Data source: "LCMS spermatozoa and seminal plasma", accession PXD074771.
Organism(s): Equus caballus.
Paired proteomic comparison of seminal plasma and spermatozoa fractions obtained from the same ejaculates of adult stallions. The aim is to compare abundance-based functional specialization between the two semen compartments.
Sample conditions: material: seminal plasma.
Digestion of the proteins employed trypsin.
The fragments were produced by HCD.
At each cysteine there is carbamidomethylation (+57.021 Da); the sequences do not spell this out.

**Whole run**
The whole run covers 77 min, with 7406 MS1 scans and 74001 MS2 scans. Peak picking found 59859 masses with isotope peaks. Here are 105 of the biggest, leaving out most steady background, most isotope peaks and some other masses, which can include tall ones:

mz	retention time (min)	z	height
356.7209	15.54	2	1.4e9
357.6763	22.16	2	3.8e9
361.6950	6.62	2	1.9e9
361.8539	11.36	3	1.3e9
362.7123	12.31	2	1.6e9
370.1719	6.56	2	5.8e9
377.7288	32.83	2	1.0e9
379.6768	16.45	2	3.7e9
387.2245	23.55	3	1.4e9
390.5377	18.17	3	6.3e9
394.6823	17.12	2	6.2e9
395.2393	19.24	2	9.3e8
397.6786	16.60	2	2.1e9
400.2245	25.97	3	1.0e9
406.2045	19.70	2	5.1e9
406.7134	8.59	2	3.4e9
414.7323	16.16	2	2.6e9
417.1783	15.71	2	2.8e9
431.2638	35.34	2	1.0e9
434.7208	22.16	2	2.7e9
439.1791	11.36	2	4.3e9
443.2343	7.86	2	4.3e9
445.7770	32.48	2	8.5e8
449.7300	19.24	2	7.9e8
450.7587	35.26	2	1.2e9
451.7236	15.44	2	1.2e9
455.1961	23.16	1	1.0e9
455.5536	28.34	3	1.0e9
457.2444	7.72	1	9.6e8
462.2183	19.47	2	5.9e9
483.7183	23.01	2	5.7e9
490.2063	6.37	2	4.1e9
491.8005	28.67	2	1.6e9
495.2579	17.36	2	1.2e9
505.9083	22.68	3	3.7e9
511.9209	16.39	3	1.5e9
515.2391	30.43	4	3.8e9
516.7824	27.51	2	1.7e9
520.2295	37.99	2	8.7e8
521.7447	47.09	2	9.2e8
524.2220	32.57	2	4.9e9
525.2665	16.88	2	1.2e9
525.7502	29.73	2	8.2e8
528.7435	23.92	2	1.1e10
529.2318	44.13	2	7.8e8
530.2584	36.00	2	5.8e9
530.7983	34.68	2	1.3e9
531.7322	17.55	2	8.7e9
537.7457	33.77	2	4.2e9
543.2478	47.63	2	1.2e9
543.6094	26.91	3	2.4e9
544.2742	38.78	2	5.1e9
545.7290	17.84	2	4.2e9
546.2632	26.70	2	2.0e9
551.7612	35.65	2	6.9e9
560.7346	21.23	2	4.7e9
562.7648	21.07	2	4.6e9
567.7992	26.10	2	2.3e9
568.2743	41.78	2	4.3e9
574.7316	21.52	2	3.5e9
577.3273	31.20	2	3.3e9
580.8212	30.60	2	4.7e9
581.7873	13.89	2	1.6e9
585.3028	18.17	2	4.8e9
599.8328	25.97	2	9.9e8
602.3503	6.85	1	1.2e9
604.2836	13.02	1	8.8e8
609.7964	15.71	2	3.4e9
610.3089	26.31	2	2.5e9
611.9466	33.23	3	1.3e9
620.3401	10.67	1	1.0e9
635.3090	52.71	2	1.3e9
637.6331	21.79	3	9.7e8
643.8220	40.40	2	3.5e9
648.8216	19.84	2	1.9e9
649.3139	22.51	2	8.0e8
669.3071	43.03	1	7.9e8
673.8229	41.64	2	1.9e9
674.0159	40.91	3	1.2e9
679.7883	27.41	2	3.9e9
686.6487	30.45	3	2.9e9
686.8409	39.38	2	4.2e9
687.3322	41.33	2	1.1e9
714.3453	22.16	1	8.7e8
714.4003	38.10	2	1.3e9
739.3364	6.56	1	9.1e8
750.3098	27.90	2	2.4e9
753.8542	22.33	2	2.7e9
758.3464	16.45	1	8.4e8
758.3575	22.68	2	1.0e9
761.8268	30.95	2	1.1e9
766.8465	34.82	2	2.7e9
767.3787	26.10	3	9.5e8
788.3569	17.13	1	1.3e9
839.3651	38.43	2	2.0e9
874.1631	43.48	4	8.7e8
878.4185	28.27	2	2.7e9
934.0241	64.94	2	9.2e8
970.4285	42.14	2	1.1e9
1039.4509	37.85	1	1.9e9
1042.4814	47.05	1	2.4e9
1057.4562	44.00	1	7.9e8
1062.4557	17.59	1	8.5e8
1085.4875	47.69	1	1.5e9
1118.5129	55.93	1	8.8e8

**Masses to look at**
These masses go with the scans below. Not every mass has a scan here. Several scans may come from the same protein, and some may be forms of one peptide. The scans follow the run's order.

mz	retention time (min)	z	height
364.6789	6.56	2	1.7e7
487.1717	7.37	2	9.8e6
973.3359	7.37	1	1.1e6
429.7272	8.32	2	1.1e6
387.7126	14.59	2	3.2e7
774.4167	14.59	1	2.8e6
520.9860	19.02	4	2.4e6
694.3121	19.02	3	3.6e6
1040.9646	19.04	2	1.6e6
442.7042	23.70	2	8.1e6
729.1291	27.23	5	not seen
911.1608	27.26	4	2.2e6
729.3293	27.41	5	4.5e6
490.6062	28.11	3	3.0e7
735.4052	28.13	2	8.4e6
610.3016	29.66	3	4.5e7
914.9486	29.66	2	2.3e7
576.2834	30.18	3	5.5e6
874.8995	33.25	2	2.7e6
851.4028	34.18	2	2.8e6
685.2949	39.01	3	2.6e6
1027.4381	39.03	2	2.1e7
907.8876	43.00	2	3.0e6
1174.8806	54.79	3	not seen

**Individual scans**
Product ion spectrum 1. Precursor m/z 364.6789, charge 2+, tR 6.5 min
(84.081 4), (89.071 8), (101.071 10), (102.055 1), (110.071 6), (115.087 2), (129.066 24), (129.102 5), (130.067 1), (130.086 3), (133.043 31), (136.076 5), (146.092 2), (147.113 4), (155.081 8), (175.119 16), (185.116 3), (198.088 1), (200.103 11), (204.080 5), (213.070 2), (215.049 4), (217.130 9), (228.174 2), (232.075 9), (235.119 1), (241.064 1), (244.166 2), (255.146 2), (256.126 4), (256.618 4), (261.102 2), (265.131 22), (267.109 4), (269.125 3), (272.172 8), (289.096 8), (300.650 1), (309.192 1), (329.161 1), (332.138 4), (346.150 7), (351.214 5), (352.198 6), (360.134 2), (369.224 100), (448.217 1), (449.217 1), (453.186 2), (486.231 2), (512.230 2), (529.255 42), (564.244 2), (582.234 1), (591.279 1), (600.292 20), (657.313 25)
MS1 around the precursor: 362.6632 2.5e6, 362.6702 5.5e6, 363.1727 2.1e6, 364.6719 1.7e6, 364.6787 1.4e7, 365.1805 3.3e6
Possible sequences:
1. AGACPPR - very strong, 99%
From: Secretory leukocyte peptidase inhibitor (SLPI, A0A3Q2HSY2)
Peak annotations: [(101.071, "a2"), (129.066, "b2"), (133.043, "imm(C(cam))"), (175.119, "y1"), (200.103, "b3"), (204.080, "int AC-CO"), (232.075, "int AC"), (255.146, "y2-NH3"), (256.618, "y4-NH3 2+"), (265.131, "y4 2+"), (272.172, "y2"), (289.096, "int GAC"), (300.650, "y5 2+"), (329.161, "y6 2+"), (332.138, "a4"), (351.214, "y3-H2O"), (352.198, "y3-NH3"), (360.134, "b4"), (369.224, "y3"), (512.230, "y4-NH3"), (529.255, "y4"), (600.292, "y5"), (657.313, "y6")]

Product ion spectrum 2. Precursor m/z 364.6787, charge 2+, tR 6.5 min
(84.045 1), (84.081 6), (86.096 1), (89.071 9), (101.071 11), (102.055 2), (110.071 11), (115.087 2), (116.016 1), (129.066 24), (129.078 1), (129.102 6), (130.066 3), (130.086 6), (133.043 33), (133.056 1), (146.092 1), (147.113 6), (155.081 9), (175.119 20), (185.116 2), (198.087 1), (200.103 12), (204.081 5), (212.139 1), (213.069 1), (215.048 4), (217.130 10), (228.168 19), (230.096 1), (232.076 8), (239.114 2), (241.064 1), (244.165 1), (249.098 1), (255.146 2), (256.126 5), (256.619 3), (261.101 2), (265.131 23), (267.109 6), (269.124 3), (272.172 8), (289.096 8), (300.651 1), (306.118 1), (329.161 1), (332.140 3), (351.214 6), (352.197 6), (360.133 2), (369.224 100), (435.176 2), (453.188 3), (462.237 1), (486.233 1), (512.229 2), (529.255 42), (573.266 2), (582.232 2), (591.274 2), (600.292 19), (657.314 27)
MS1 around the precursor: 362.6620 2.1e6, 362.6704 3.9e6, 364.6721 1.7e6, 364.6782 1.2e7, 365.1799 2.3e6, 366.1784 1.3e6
Same precursor as scan 1 and at about the same time. Shared peaks include scan 1's y2, y3, y4, y4 2+, y5, y5 2+, y6 and y6 2+.
Possible sequences:
1. AGACPPR - very strong, 99%
From: Secretory leukocyte peptidase inhibitor (SLPI, A0A3Q2HSY2)
Peak annotations: [(101.071, "a2"), (129.066, "b2"), (133.043, "imm(C(cam))"), (175.119, "y1"), (200.103, "b3"), (204.081, "int AC-CO"), (232.076, "int AC"), (255.146, "y2-NH3"), (256.619, "y4-NH3 2+"), (265.131, "y4 2+"), (272.172, "y2"), (289.096, "int GAC"), (300.651, "y5 2+"), (329.161, "y6 2+"), (332.140, "a4"), (351.214, "y3-H2O"), (352.197, "y3-NH3"), (360.133, "b4"), (369.224, "y3"), (512.229, "y4-NH3"), (529.255, "y4"), (600.292, "y5"), (657.314, "y6")]

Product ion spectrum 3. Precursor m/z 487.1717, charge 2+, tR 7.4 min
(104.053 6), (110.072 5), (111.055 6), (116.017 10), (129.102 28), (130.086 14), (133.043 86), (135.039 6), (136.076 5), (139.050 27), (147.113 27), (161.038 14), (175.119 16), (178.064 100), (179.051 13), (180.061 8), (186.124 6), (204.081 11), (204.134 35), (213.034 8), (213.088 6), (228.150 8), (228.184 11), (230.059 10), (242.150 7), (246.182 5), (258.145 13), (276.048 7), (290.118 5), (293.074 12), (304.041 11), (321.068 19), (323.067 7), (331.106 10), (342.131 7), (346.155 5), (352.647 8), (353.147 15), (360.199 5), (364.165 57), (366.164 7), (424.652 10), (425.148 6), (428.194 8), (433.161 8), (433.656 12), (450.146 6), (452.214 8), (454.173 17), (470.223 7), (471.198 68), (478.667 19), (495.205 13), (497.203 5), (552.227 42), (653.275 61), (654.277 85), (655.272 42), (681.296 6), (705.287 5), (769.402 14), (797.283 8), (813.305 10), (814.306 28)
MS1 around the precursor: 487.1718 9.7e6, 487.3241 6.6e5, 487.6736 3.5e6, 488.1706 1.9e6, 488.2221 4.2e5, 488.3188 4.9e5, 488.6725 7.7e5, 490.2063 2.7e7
Possible sequences:
1. CCTGMCGK - very strong, 99%
From: Secretory leukocyte peptidase inhibitor (SLPI, A0A3Q2HSY2)
Peak annotations: [(104.053, "imm(M)"), (129.102, "y1-H2O"), (130.086, "y1-NH3"), (133.043, "a1"), (147.113, "y1"), (186.124, "y2-H2O"), (204.134, "y2"), (290.118, "int TGM"), (293.074, "a2"), (321.068, "b2"), (346.155, "y3-H2O"), (364.165, "y3"), (450.146, "int CTGM"), (495.205, "y4"), (552.227, "y5"), (653.275, "y6"), (813.305, "y7")]

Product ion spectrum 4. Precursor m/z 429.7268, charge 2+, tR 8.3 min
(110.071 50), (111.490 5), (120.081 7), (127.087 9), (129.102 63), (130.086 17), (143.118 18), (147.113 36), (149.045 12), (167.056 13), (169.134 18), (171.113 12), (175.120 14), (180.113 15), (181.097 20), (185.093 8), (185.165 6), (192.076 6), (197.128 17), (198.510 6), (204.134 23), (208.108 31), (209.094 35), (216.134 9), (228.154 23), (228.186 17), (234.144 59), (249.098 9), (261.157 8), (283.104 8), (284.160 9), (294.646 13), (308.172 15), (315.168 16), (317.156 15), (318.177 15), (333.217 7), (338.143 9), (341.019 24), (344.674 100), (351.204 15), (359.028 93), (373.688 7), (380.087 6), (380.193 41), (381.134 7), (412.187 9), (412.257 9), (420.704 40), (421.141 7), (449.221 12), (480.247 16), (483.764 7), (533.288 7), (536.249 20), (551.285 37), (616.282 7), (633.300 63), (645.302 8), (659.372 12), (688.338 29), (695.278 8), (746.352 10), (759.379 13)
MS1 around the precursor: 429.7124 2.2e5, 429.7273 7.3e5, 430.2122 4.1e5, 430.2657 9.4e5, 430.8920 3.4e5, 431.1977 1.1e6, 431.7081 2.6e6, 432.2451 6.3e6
Possible sequences:
1. VAHAEFGK - very strong, 99%
From: Dihydrodiol dehydrogenase (DHDH, F7C081)
Peak annotations: [(110.071, "imm(H)"), (120.081, "imm(F)"), (129.102, "y1-H2O"), (130.086, "y1-NH3"), (143.118, "a2"), (147.113, "y1"), (171.113, "b2"), (204.134, "y2"), (308.172, "b3"), (338.143, "int HAE"), (344.674, "y6 2+"), (351.204, "y3"), (380.193, "y7 2+"), (480.247, "y4"), (551.285, "y5"), (688.338, "y6"), (759.379, "y7")]

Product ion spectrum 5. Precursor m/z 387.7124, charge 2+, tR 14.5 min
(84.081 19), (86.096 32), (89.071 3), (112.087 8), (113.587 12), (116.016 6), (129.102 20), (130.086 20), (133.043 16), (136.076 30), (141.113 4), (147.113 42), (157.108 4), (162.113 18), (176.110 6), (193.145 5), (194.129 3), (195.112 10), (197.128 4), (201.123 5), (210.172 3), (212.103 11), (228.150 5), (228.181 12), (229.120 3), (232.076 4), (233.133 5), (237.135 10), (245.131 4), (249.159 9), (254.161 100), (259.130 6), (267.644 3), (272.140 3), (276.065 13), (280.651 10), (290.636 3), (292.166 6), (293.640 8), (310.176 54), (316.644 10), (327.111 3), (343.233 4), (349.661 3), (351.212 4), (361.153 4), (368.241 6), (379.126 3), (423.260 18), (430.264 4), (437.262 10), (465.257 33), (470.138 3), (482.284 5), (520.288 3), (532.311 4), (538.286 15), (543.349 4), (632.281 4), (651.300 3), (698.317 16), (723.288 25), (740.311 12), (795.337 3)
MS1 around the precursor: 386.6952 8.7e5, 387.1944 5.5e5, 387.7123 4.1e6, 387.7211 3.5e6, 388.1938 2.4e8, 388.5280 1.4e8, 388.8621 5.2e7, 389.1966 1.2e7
Possible sequences:
1. ACISPVK - strong, 90%
From: Secretory leukocyte peptidase inhibitor (SLPI, A0A3Q2HSY2)
Peak annotations: [(84.081, "imm(K-NH3)"), (86.096, "imm(L/I)"), (129.102, "y1-H2O"), (130.086, "y1-NH3"), (133.043, "imm(C(cam))"), (147.113, "y1"), (232.076, "b2"), (343.233, "y3"), (430.264, "y4"), (543.349, "y5")]
Apparently also in the isolation window: RPPNCDIYK (3+, m/z 388.19): b2 254.161, y2 310.176, b3 351.212, y3 423.260, b4 465.257, y4 538.286, y5 698.317, b6 740.311

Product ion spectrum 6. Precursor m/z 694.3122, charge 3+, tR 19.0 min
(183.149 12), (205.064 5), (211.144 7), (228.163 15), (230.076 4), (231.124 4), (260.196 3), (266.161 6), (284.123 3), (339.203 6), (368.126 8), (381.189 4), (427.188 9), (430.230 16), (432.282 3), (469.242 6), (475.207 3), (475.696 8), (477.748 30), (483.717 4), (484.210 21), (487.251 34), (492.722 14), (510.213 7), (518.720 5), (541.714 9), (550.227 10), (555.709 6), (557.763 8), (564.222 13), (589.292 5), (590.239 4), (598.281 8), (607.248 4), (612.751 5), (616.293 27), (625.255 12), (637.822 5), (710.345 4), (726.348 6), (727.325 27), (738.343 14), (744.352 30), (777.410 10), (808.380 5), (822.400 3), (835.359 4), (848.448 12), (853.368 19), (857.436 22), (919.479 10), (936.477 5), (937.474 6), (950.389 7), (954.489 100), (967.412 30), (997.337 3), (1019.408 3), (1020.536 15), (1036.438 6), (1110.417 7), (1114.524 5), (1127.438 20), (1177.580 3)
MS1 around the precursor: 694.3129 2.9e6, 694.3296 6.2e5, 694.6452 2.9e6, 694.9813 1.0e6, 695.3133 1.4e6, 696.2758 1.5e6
Possible sequences:
1. KHDEDIDNCPLQEGPGEK - very strong, 99%
From: Cystatin domain-containing protein (A0A9L0TTU1)
Peak annotations: [(183.149, "int PL-CO"), (211.144, "int PL"), (230.076, "int DN"), (266.161, "b2"), (284.123, "int EGP"), (339.203, "int PLQ"), (381.189, "b3"), (427.188, "b7 2+"), (430.230, "y4"), (469.242, "y5-H2O"), (475.207, "b8-H2O 2+"), (475.696, "b8-NH3 2+"), (477.748, "y9 2+"), (484.210, "b8 2+"), (487.251, "y5"), (555.709, "b9-NH3 2+"), (557.763, "y10 2+"), (564.222, "b9 2+"), (598.281, "y6-H2O"), (607.248, "b5-H2O"), (612.751, "b10 2+"), (616.293, "y6"), (625.255, "b5"), (710.345, "a6"), (726.348, "y7-H2O"), (727.325, "y7-NH3"), (738.343, "b6"), (744.352, "y7"), (835.359, "b7-H2O"), (853.368, "b7"), (857.436, "y8"), (936.477, "y9-H2O"), (950.389, "b8-NH3"), (954.489, "y9"), (967.412, "b8"), (1110.417, "b9-NH3"), (1114.524, "y10"), (1127.438, "b9")]

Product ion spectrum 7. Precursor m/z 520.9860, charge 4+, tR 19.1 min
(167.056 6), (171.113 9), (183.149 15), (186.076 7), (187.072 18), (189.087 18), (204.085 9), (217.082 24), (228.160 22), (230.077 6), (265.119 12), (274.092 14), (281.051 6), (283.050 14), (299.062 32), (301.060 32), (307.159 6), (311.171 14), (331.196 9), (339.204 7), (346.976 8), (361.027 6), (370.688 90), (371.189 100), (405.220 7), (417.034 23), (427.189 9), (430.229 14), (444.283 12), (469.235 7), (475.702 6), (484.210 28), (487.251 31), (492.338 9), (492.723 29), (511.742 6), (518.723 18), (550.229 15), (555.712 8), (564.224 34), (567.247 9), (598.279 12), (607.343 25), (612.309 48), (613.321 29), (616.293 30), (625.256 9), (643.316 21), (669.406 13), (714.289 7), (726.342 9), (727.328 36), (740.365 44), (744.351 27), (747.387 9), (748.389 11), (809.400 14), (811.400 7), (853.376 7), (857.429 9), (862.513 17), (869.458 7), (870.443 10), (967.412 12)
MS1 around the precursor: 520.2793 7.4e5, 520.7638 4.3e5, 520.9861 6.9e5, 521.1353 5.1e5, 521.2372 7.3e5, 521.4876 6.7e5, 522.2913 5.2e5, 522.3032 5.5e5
Same neutral mass as scan 6, at another charge and at about the same time. Recurring here: that scan's b8, b8 2+, b9 2+, y4, y5, y6, y7 and y8.
Possible sequences:
1. KHDEDIDNCPLQEGPGEK - very strong, 99%
From: Cystatin domain-containing protein (A0A9L0TTU1)
Peak annotations: [(339.204, "int PLQ"), (427.189, "b7 2+"), (430.229, "y4"), (484.210, "b8 2+"), (487.251, "y5"), (555.712, "b9-NH3 2+"), (564.224, "b9 2+"), (598.279, "y6-H2O"), (616.293, "y6"), (625.256, "b5"), (726.342, "y7-H2O"), (727.328, "y7-NH3"), (744.351, "y7"), (853.376, "b7"), (857.429, "y8"), (967.412, "b8")]

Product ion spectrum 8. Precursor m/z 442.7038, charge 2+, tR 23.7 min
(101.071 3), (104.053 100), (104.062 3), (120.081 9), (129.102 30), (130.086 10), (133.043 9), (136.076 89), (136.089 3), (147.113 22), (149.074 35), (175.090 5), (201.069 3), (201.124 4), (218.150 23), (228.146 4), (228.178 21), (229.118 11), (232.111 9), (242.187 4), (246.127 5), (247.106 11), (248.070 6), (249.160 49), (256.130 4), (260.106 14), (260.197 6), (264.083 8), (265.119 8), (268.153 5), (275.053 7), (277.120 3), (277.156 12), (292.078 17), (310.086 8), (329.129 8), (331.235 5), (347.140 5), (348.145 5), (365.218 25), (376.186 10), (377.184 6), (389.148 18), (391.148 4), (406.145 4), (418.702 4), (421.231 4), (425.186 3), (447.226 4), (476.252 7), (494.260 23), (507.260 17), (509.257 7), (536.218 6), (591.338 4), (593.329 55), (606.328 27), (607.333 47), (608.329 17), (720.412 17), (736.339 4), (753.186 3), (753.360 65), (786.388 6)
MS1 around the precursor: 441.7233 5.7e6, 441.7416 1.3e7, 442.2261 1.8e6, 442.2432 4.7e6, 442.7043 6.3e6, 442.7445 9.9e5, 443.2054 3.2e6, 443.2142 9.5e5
Possible sequences:
1. MCVEFAK - very strong, 99%
From: Cystatin domain-containing protein (A0A9L0TTU1)
Peak annotations: [(104.053, "imm(M)"), (120.081, "imm(F)"), (129.102, "y1-H2O"), (130.086, "y1-NH3"), (133.043, "imm(C(cam))"), (147.113, "y1"), (201.124, "y2-NH3"), (218.150, "y2"), (264.083, "a2"), (292.078, "b2"), (365.218, "y3"), (376.186, "int VEF"), (377.184, "y6 2+"), (389.148, "int CVE"), (391.148, "b3"), (447.226, "int VEFA"), (476.252, "y4-H2O"), (494.260, "y4"), (536.218, "int CVEF"), (593.329, "y5"), (736.339, "y6-NH3"), (753.360, "y6")]

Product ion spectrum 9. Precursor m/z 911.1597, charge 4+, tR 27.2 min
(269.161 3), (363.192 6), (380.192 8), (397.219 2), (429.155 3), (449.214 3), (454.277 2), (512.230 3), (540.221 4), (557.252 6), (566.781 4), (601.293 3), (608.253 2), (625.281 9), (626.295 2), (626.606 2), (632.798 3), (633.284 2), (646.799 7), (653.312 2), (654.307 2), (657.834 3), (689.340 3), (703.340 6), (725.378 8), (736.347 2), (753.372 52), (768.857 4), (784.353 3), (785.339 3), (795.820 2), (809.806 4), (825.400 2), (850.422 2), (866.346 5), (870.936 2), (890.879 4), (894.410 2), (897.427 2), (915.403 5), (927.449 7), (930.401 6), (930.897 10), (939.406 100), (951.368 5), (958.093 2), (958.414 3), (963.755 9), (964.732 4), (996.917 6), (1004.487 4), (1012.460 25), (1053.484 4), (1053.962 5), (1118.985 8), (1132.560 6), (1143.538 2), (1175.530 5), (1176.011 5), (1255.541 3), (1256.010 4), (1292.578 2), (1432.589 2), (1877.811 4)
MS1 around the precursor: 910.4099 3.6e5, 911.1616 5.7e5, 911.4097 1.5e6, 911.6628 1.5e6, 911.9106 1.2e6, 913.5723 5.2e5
Possible sequences:
1. KPGNCPVPPGQCLMLDPPNHCETDGQCQGHLK - very strong, 99%
From: Secretory leukocyte peptidase inhibitor (SLPI, A0A3Q2HSY2)
Peak annotations: [(380.192, "b4-NH3"), (397.219, "b4"), (429.155, "int PGNC"), (454.277, "y4"), (540.221, "b5-NH3"), (557.252, "b5"), (566.781, "b11 2+"), (625.281, "int PGNCPV"), (626.606, "y16 3+"), (646.799, "b12 2+"), (653.312, "int PPGQCL"), (654.307, "b6"), (703.340, "b13 2+"), (725.378, "a7"), (736.347, "b7-NH3"), (753.372, "b7"), (768.857, "b14 2+"), (785.339, "y13 2+"), (825.400, "b15 2+"), (850.422, "b8"), (890.879, "y15 2+"), (927.449, "y8"), (930.401, "y16-H2O 2+"), (930.897, "y16-NH3 2+"), (939.406, "y16 2+"), (963.755, "y25 3+"), (996.917, "y17 2+"), (1004.487, "b10"), (1118.985, "y19 2+"), (1132.560, "b11"), (1143.538, "y10"), (1175.530, "y20 2+"), (1255.541, "y21 2+"), (1292.578, "b12"), (1432.589, "y12"), (1877.811, "y16")]

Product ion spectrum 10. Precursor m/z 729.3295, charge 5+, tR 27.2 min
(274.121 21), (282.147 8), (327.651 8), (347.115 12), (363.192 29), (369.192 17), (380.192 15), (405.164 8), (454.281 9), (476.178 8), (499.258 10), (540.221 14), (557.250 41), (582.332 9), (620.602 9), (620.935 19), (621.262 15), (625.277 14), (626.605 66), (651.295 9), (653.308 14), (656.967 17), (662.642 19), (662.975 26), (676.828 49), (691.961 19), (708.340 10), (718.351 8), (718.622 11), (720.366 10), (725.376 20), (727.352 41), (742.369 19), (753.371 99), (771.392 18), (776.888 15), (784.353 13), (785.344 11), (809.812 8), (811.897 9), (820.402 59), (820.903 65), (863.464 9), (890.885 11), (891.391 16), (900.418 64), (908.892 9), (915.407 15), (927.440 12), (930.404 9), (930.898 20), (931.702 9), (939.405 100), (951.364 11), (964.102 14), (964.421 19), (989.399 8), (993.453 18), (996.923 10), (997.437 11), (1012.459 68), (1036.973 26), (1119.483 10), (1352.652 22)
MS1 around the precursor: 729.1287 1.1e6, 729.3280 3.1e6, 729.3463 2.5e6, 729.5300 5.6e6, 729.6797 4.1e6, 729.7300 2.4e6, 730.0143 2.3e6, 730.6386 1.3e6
Possible sequences:
1. KPGNCPVPPGQCLMLDPPNHCETDGQCQGHLK with an M+1 precursor - strong, 90%
From: Secretory leukocyte peptidase inhibitor (SLPI, A0A3Q2HSY2)
Peak annotations: [(327.651, "b6 2+"), (380.192, "b4-NH3"), (405.164, "int CLM"), (454.281, "y4"), (540.221, "b5-NH3"), (557.250, "b5"), (582.332, "y5"), (625.277, "int PGNCPV"), (626.605, "y16 3+"), (653.308, "int PPGQCL"), (725.376, "a7"), (742.369, "y6"), (753.371, "b7"), (785.344, "y13 2+"), (890.885, "y15 2+"), (891.391, "y15 2+ isotope"), (927.440, "y8"), (930.404, "y16-H2O 2+"), (930.898, "y16-NH3 2+"), (939.405, "y16 2+"), (996.923, "y17 2+"), (1036.973, "b19 2+")]

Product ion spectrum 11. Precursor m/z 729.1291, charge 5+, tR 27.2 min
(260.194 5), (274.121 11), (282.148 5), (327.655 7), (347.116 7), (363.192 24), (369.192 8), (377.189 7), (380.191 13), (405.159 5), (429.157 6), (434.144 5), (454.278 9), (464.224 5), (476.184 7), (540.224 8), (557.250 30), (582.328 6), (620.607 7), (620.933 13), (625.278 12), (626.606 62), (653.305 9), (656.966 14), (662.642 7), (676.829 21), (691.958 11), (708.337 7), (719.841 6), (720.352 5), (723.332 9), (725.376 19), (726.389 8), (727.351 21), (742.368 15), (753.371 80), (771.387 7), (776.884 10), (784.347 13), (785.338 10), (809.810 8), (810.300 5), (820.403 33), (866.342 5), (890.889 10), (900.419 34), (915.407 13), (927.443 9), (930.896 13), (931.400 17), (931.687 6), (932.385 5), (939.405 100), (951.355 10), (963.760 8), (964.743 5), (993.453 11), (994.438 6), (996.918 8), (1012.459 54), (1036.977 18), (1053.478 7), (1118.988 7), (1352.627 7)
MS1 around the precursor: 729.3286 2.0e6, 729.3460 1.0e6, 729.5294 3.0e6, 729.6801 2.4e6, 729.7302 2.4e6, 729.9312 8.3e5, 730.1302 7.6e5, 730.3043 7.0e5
The same neutral mass as scan 9, at another charge and at about the same time. Recurring here: scan 9's y8, y13 2+, y15 2+, y16 2+, y16 3+, y17 2+, y19 2+ and y25 3+.
Possible sequences:
1. KPGNCPVPPGQCLMLDPPNHCETDGQCQGHLK - strong, 90%
From: Secretory leukocyte peptidase inhibitor (SLPI, A0A3Q2HSY2)
Peak annotations: [(260.194, "y2"), (274.121, "int CL"), (327.655, "b6 2+"), (377.189, "b7 2+"), (380.191, "b4-NH3"), (405.159, "int CLM"), (429.157, "int PGNC"), (454.278, "y4"), (464.224, "y8 2+"), (540.224, "b5-NH3"), (557.250, "b5"), (582.328, "y5"), (625.278, "int PGNCPV"), (626.606, "y16 3+"), (653.305, "int PPGQCL"), (725.376, "a7"), (742.368, "y6"), (753.371, "b7"), (785.338, "y13 2+"), (890.889, "y15 2+"), (927.443, "y8"), (930.896, "y16-NH3 2+"), (931.400, "y24 3+"), (939.405, "y16 2+"), (963.760, "y25 3+"), (996.918, "y17 2+"), (1036.977, "b19 2+"), (1053.478, "y18 2+"), (1118.988, "y19 2+")]

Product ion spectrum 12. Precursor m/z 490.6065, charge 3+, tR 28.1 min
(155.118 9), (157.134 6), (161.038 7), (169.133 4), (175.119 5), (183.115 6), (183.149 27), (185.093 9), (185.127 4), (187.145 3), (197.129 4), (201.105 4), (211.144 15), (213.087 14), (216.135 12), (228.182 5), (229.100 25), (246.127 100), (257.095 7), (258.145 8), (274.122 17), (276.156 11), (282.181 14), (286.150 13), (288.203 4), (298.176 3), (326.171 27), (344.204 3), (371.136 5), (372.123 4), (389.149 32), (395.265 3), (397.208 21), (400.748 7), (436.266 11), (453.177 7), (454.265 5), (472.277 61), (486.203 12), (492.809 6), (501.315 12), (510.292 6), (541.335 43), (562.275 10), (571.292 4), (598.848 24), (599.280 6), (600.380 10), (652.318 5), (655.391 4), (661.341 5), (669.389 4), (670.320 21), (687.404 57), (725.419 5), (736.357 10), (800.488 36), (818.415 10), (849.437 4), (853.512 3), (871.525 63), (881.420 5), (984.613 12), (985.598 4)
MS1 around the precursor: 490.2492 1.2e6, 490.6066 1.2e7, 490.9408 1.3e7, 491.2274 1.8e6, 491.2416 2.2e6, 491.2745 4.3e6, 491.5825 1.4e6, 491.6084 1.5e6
Possible sequences:
1. CLDPIAISKPVEK - very strong, 99%
From: Secretory leukocyte peptidase inhibitor (SLPI, A0A3Q2HSY2)
Peak annotations: [(157.134, "int IA-CO"), (169.133, "int PV-CO"), (183.149, "int PI-CO"), (185.093, "int DP-CO"), (185.127, "int IA"), (197.129, "int PV"), (211.144, "int PI"), (213.087, "int DP"), (216.135, "int SK"), (246.127, "a2"), (258.145, "y2-H2O"), (274.122, "b2"), (276.156, "y2"), (282.181, "int PIA"), (326.171, "int LDP"), (344.204, "y6 2+"), (371.136, "b3-H2O"), (389.149, "b3"), (395.265, "int PIAI"), (397.208, "int DPIA"), (400.748, "y7 2+"), (436.266, "y8 2+"), (454.265, "y4-H2O"), (472.277, "y4"), (486.203, "b4"), (492.809, "y9 2+"), (541.335, "y10 2+"), (571.292, "a5"), (598.848, "y11 2+"), (599.280, "b5"), (652.318, "b6-H2O"), (655.391, "y12 2+"), (669.389, "y6-H2O"), (670.320, "b6"), (687.404, "y6"), (800.488, "y7"), (853.512, "y8-H2O"), (871.525, "y8"), (984.613, "y9")]

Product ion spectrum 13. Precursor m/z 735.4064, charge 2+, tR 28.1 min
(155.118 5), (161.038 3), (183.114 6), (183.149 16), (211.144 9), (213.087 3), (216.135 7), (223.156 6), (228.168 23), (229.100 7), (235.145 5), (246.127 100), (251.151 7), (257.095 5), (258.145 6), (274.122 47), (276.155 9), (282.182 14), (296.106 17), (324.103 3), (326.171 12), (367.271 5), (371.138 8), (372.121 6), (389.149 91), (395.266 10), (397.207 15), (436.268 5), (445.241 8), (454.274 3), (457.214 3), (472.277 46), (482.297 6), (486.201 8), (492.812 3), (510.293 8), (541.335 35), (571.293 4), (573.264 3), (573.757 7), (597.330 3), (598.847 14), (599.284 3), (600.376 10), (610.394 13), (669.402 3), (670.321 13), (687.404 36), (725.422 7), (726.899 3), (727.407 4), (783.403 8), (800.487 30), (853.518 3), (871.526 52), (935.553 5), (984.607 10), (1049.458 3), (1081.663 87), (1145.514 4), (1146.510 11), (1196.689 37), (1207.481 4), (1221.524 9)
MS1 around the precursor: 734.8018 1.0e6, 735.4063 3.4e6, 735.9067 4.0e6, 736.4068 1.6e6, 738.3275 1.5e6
Same neutral mass as scan 12, at another charge and at about the same time. The peaks in common include that scan's y6, y7, y8, y8 2+, y9, y9 2+, y10 2+ and y11 2+.
Possible sequences:
1. CLDPIAISKPVEK - very strong, 99%
From: Secretory leukocyte peptidase inhibitor (SLPI, A0A3Q2HSY2)
Peak annotations: [(183.149, "int PI-CO"), (211.144, "int PI"), (213.087, "int DP"), (216.135, "int SK"), (246.127, "a2"), (258.145, "y2-H2O"), (274.122, "b2"), (276.155, "y2"), (282.182, "int PIA"), (326.171, "int LDP"), (371.138, "b3-H2O"), (389.149, "b3"), (395.266, "int PIAI"), (397.207, "int DPIA"), (436.268, "y8 2+"), (472.277, "y4"), (482.297, "int PIAIS"), (486.201, "b4"), (492.812, "y9 2+"), (541.335, "y10 2+"), (571.293, "a5"), (598.847, "y11 2+"), (599.284, "b5"), (600.376, "y5"), (610.394, "int PIAISK"), (670.321, "b6"), (687.404, "y6"), (726.899, "precursor-NH3 2+"), (783.403, "b7"), (800.487, "y7"), (853.518, "y8-H2O"), (871.526, "y8"), (984.607, "y9"), (1081.663, "y10"), (1196.689, "y11")]

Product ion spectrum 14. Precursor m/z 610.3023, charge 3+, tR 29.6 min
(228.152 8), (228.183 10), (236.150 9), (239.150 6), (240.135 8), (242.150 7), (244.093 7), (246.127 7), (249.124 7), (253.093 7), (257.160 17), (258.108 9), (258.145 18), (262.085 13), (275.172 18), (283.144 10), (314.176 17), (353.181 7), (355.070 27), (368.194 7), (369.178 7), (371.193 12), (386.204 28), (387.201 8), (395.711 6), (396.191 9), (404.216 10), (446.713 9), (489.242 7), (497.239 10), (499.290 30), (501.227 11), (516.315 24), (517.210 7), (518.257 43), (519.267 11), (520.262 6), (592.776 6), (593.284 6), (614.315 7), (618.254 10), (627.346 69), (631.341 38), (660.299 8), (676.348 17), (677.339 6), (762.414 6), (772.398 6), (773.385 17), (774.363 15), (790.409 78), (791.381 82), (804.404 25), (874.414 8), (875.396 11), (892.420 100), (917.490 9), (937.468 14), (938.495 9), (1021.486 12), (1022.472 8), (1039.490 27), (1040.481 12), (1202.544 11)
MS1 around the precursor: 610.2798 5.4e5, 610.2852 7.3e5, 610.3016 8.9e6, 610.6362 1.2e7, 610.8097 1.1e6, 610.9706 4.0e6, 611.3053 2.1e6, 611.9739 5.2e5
Possible sequences:
1. KQEIQYFTCLNEQK - very strong, 99%
From: Beta-defensin (DEFB116, A0A3Q2HWY8)
Peak annotations: [(239.150, "b2-H2O"), (240.135, "b2-NH3"), (242.150, "int IQ"), (244.093, "int NE"), (249.124, "int FT"), (257.160, "b2"), (258.108, "int QE"), (258.145, "y2-NH3"), (262.085, "int TC"), (275.172, "y2"), (314.176, "b5 2+"), (353.181, "int QEI-H2O"), (368.194, "b3-H2O"), (369.178, "b3-NH3"), (371.193, "int QEI"), (386.204, "b3"), (387.201, "b6-NH3 2+"), (395.711, "b6 2+"), (396.191, "y6 2+"), (404.216, "y3"), (446.713, "y7 2+"), (499.290, "b4"), (501.227, "y4-NH3"), (517.210, "int CLNE"), (518.257, "y4"), (592.776, "y9-H2O 2+"), (614.315, "y5-NH3"), (627.346, "b5"), (631.341, "y5"), (762.414, "a6"), (772.398, "b6-H2O"), (773.385, "b6-NH3"), (790.409, "b6"), (791.381, "y6"), (874.414, "y7-H2O"), (875.396, "y7-NH3"), (892.420, "y7"), (937.468, "b7"), (1021.486, "b8-NH3"), (1022.472, "y8-NH3"), (1039.490, "y8"), (1202.544, "y9")]

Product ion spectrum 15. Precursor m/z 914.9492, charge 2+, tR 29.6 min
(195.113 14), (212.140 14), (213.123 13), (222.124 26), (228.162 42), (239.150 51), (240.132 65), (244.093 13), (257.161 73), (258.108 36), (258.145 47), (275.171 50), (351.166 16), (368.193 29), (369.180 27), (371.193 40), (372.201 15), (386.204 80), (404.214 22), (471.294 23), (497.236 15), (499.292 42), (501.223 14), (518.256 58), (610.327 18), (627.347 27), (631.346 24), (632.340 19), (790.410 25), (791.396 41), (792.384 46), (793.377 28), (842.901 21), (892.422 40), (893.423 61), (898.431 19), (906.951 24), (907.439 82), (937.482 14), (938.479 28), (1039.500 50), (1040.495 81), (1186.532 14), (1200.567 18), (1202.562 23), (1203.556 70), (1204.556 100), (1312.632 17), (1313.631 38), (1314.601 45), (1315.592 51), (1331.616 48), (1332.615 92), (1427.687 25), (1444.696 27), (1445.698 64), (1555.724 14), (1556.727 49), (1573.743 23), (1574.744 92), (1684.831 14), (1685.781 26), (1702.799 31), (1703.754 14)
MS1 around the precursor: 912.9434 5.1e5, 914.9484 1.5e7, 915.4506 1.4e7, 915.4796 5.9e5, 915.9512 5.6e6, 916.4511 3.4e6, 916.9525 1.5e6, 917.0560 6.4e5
Same neutral mass as scan 14, at another charge and at about the same time. Recurring here: that scan's b7, y2, y3, y4, y5, y7, y8 and y9.
Possible sequences:
1. KQEIQYFTCLNEQK - very strong, 99%
From: Beta-defensin (DEFB116, A0A3Q2HWY8)
Peak annotations: [(239.150, "b2-H2O"), (240.132, "b2-NH3"), (257.161, "b2"), (258.145, "y2-NH3"), (275.171, "y2"), (368.193, "b3-H2O"), (369.180, "b3-NH3"), (371.193, "int QEI"), (386.204, "b3"), (404.214, "y3"), (471.294, "a4"), (499.292, "b4"), (518.256, "y4"), (610.327, "b5-NH3"), (627.347, "b5"), (631.346, "y5"), (790.410, "b6"), (892.422, "y7"), (937.482, "b7"), (1039.500, "y8"), (1202.562, "y9"), (1555.724, "y12-NH3")]

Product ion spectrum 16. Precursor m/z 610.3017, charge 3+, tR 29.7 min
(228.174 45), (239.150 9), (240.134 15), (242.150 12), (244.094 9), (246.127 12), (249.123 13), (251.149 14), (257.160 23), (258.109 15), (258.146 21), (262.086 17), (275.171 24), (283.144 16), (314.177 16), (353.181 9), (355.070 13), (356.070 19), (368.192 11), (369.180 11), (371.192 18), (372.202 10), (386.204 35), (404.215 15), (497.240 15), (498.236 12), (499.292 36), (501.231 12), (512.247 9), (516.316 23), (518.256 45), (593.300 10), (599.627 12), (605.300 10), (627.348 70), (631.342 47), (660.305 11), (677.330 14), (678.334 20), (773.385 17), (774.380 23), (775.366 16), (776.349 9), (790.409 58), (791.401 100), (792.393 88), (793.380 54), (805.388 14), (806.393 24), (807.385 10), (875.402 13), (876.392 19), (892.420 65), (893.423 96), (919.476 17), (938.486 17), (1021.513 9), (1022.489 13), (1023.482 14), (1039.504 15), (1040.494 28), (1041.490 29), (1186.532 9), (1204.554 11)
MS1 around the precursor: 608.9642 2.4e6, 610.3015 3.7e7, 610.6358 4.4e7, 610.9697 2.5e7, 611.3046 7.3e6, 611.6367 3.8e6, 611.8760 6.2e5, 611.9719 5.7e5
Same neutral mass as scan 15, at another charge and at about the same time. Shared peaks include that scan's b4, b5, b6, y2, y3, y4, y5 and y7.
Possible sequences:
1. KQEIQYFTCLNEQK - very strong, 99%
From: Beta-defensin (DEFB116, A0A3Q2HWY8)
Peak annotations: [(239.150, "b2-H2O"), (240.134, "b2-NH3"), (257.160, "b2"), (258.146, "y2-NH3"), (275.171, "y2"), (314.177, "b5 2+"), (353.181, "int QEI-H2O"), (368.192, "b3-H2O"), (369.180, "b3-NH3"), (371.192, "int QEI"), (386.204, "b3"), (404.215, "y3"), (499.292, "b4"), (501.231, "y4-NH3"), (518.256, "y4"), (627.348, "b5"), (631.342, "y5"), (773.385, "b6-NH3"), (790.409, "b6"), (875.402, "y7-NH3"), (892.420, "y7"), (919.476, "b7-H2O")]

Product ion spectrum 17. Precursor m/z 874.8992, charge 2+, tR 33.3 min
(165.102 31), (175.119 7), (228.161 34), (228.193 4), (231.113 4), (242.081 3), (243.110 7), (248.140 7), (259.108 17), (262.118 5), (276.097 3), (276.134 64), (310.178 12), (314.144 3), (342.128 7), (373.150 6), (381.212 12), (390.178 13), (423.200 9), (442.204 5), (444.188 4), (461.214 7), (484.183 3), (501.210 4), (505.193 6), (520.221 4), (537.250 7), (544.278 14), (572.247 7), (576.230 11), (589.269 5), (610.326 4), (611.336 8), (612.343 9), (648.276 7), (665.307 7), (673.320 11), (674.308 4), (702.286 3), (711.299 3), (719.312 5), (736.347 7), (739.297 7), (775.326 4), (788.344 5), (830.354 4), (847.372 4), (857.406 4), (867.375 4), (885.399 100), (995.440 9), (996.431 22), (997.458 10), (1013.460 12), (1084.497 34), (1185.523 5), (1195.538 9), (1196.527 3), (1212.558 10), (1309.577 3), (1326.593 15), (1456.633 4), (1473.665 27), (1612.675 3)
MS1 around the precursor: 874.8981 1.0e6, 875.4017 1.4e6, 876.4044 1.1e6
Possible sequences:
1. FQFNQAQPDEYAYK - very strong, 99%
From: Cystatin domain-containing protein (A0A9L0TTU1)
Peak annotations: [(243.110, "int NQ"), (248.140, "a2"), (259.108, "b2-NH3"), (262.118, "int FN"), (276.134, "b2"), (310.178, "y2"), (314.144, "int NQA"), (342.128, "int PDE"), (381.212, "y3"), (390.178, "int QFN"), (423.200, "b3"), (442.204, "int NQAQ"), (461.214, "int FNQA"), (505.193, "int PDEY"), (520.221, "b4-NH3"), (537.250, "b4"), (544.278, "y4"), (576.230, "int PDEYA"), (648.276, "b5-NH3"), (665.307, "b5"), (673.320, "y5"), (719.312, "b6-NH3"), (736.347, "b6"), (739.297, "int PDEYAY"), (788.344, "y6"), (847.372, "b7-NH3"), (885.399, "y7"), (995.440, "y8-H2O"), (996.431, "y8-NH3"), (1013.460, "y8"), (1084.497, "y9"), (1195.538, "y10-NH3"), (1212.558, "y10"), (1309.577, "y11-NH3"), (1326.593, "y11"), (1456.633, "y12-NH3"), (1473.665, "y12")]

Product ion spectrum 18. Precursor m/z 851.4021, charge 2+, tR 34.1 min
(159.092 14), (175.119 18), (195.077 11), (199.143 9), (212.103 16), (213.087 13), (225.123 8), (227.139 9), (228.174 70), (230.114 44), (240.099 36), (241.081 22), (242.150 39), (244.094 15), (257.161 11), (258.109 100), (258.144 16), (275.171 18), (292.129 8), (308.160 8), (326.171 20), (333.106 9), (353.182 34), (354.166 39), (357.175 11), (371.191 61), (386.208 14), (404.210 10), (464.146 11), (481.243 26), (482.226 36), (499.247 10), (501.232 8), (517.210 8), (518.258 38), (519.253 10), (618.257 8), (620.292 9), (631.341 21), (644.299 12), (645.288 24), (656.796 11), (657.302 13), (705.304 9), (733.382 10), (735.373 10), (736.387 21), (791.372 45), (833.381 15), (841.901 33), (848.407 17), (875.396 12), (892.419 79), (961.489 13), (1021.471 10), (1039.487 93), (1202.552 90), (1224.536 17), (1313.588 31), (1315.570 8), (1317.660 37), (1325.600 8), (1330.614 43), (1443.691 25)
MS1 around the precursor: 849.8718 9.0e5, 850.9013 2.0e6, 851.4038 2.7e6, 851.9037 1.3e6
Possible sequences:
1. QEIQYFTCLNEQK with an M+1 precursor - very strong, 99%
From: Beta-defensin (DEFB116, A0A3Q2HWY8)
Peak annotations: [(230.114, "a2"), (240.099, "b2-H2O"), (241.081, "b2-NH3"), (242.150, "int IQ"), (244.094, "int NE"), (257.161, "y2-H2O"), (258.109, "b2"), (258.144, "y2-NH3"), (275.171, "y2"), (292.129, "int QY"), (353.182, "b3-H2O"), (354.166, "b3-NH3"), (357.175, "int LNE"), (371.191, "b3"), (386.208, "y3-H2O"), (404.210, "y3"), (481.243, "b4-H2O"), (482.226, "b4-NH3"), (499.247, "b4"), (501.232, "y4-NH3"), (517.210, "int CLNE"), (518.258, "y4"), (631.341, "y5"), (644.299, "b5-H2O"), (645.288, "b5-NH3"), (656.796, "y10-H2O 2+"), (657.302, "y10-NH3 2+"), (791.372, "y6"), (841.901, "precursor-H2O 2+"), (875.396, "y7-NH3"), (892.419, "y7"), (1021.471, "y8-H2O"), (1039.487, "y8"), (1202.552, "y9"), (1313.588, "y10-NH3"), (1330.614, "y10"), (1443.691, "y11")]

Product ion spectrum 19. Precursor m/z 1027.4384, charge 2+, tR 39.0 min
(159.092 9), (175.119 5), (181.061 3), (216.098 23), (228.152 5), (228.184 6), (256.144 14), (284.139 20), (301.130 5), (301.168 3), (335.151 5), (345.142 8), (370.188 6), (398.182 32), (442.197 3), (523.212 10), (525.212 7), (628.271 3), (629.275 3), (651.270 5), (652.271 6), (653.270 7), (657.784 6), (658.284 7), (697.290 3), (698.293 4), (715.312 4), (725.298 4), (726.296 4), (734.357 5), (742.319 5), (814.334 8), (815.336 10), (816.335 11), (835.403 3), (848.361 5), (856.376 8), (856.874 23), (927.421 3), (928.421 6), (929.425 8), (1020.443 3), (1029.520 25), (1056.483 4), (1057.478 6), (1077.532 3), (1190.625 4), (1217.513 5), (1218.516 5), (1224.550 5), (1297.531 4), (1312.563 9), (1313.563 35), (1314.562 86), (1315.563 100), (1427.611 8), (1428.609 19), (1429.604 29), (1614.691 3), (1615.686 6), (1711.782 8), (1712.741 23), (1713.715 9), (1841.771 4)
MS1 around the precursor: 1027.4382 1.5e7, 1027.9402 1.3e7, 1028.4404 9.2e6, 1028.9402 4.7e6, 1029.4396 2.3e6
Possible sequences:
1. SQEPWNPCQLYQGMCR - strong, 90%
From: Beta-defensin (DEFB116, A0A3Q2HWY8)
Peak annotations: [(159.092, "imm(W)"), (175.119, "y1"), (216.098, "b2"), (335.151, "y2"), (345.142, "b3"), (442.197, "b4"), (523.212, "y4"), (628.271, "b5"), (651.270, "y5"), (725.298, "b6-NH3"), (742.319, "b6"), (814.334, "y6"), (927.421, "y7"), (1312.563, "y10")]

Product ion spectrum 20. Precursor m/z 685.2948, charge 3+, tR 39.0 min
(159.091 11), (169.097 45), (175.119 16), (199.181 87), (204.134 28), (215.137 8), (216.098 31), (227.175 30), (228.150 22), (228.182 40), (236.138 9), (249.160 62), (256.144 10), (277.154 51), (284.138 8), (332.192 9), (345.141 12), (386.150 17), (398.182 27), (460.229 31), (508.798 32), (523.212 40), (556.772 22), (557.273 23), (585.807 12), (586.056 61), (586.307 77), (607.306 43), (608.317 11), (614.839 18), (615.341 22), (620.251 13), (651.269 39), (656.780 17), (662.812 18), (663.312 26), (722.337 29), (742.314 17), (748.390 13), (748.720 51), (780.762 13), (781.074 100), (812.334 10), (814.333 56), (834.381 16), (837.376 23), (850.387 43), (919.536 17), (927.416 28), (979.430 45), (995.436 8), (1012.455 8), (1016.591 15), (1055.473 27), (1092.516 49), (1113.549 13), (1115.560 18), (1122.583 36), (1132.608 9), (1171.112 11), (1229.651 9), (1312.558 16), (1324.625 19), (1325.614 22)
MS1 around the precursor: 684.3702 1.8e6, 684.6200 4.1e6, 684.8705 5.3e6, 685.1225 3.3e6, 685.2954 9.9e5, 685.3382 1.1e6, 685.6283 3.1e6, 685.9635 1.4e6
Same neutral mass as scan 19, at another charge and at about the same time. The peaks in common include scan 19's b3, b6, y1, y4, y5, y6, y7 and y10.
Possible sequences:
1. SQEPWNPCQLYQGMCR - very strong, 99%
From: Beta-defensin (DEFB116, A0A3Q2HWY8)
Peak annotations: [(159.091, "imm(W)"), (175.119, "y1"), (216.098, "b2"), (345.141, "b3"), (523.212, "y4"), (651.269, "y5"), (656.780, "y10 2+"), (742.314, "b6"), (814.333, "y6"), (927.416, "y7"), (1055.473, "y8"), (1312.558, "y10")]

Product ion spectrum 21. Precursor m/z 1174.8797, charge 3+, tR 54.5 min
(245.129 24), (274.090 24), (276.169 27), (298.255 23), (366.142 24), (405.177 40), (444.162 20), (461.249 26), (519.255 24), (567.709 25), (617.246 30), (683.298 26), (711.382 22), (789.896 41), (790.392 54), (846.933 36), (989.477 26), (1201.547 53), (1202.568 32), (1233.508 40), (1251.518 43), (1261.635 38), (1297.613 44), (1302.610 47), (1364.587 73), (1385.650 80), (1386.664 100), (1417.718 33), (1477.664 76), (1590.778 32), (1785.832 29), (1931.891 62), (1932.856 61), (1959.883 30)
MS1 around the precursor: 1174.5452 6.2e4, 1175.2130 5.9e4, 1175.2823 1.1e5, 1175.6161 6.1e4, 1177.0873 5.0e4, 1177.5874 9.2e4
Possible sequences: none found

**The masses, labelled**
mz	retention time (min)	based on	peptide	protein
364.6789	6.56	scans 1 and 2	AGACPPR	SLPI
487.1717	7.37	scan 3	CCTGMCGK	SLPI
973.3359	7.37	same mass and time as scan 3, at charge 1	CCTGMCGK	SLPI
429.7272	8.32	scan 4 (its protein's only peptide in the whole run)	VAHAEFGK	DHDH (rests on one peptide)
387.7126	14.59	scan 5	ACISPVK	SLPI
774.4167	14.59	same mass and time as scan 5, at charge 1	ACISPVK	SLPI
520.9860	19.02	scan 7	KHDEDIDNCPLQEGPGEK	Cystatin domain-containing protein (A0A9L0TTU1)
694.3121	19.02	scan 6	KHDEDIDNCPLQEGPGEK	Cystatin domain-containing protein (A0A9L0TTU1)
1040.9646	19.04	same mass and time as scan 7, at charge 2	KHDEDIDNCPLQEGPGEK	Cystatin domain-containing protein (A0A9L0TTU1)
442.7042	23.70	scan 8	MCVEFAK	Cystatin domain-containing protein (A0A9L0TTU1)
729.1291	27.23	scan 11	KPGNCPVPPGQCLMLDPPNHCETDGQCQGHLK	SLPI
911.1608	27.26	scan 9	KPGNCPVPPGQCLMLDPPNHCETDGQCQGHLK	SLPI
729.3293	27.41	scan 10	KPGNCPVPPGQCLMLDPPNHCETDGQCQGHLK with an M+1 precursor	SLPI
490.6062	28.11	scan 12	CLDPIAISKPVEK	SLPI
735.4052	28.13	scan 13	CLDPIAISKPVEK	SLPI
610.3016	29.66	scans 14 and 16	KQEIQYFTCLNEQK	DEFB116
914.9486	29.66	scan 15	KQEIQYFTCLNEQK	DEFB116
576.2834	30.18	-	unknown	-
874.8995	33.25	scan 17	FQFNQAQPDEYAYK	Cystatin domain-containing protein (A0A9L0TTU1)
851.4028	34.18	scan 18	QEIQYFTCLNEQK with an M+1 precursor	DEFB116
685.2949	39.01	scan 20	SQEPWNPCQLYQGMCR	DEFB116
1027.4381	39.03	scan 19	SQEPWNPCQLYQGMCR	DEFB116
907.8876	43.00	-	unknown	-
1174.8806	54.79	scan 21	unknown	-

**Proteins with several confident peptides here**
- Scans 1, 2, 3, 5, 9, 10, 11, 12 and 13: 5 peptides of Secretory leukocyte peptidase inhibitor (SLPI, A0A3Q2HSY2). These scans cover residues 31-37 and 71-130 of its 172 residues.
- Scans 6, 7, 8 and 17: 3 peptides of Cystatin domain-containing protein (A0A9L0TTU1). These scans cover residues 63-83 and 112-129 of its 191 residues.
- Scans 14, 15, 16, 18, 19 and 20: 3 peptides of Beta-defensin (DEFB116, A0A3Q2HWY8). These scans cover residues 33-48 and 53-66 of its 90 residues.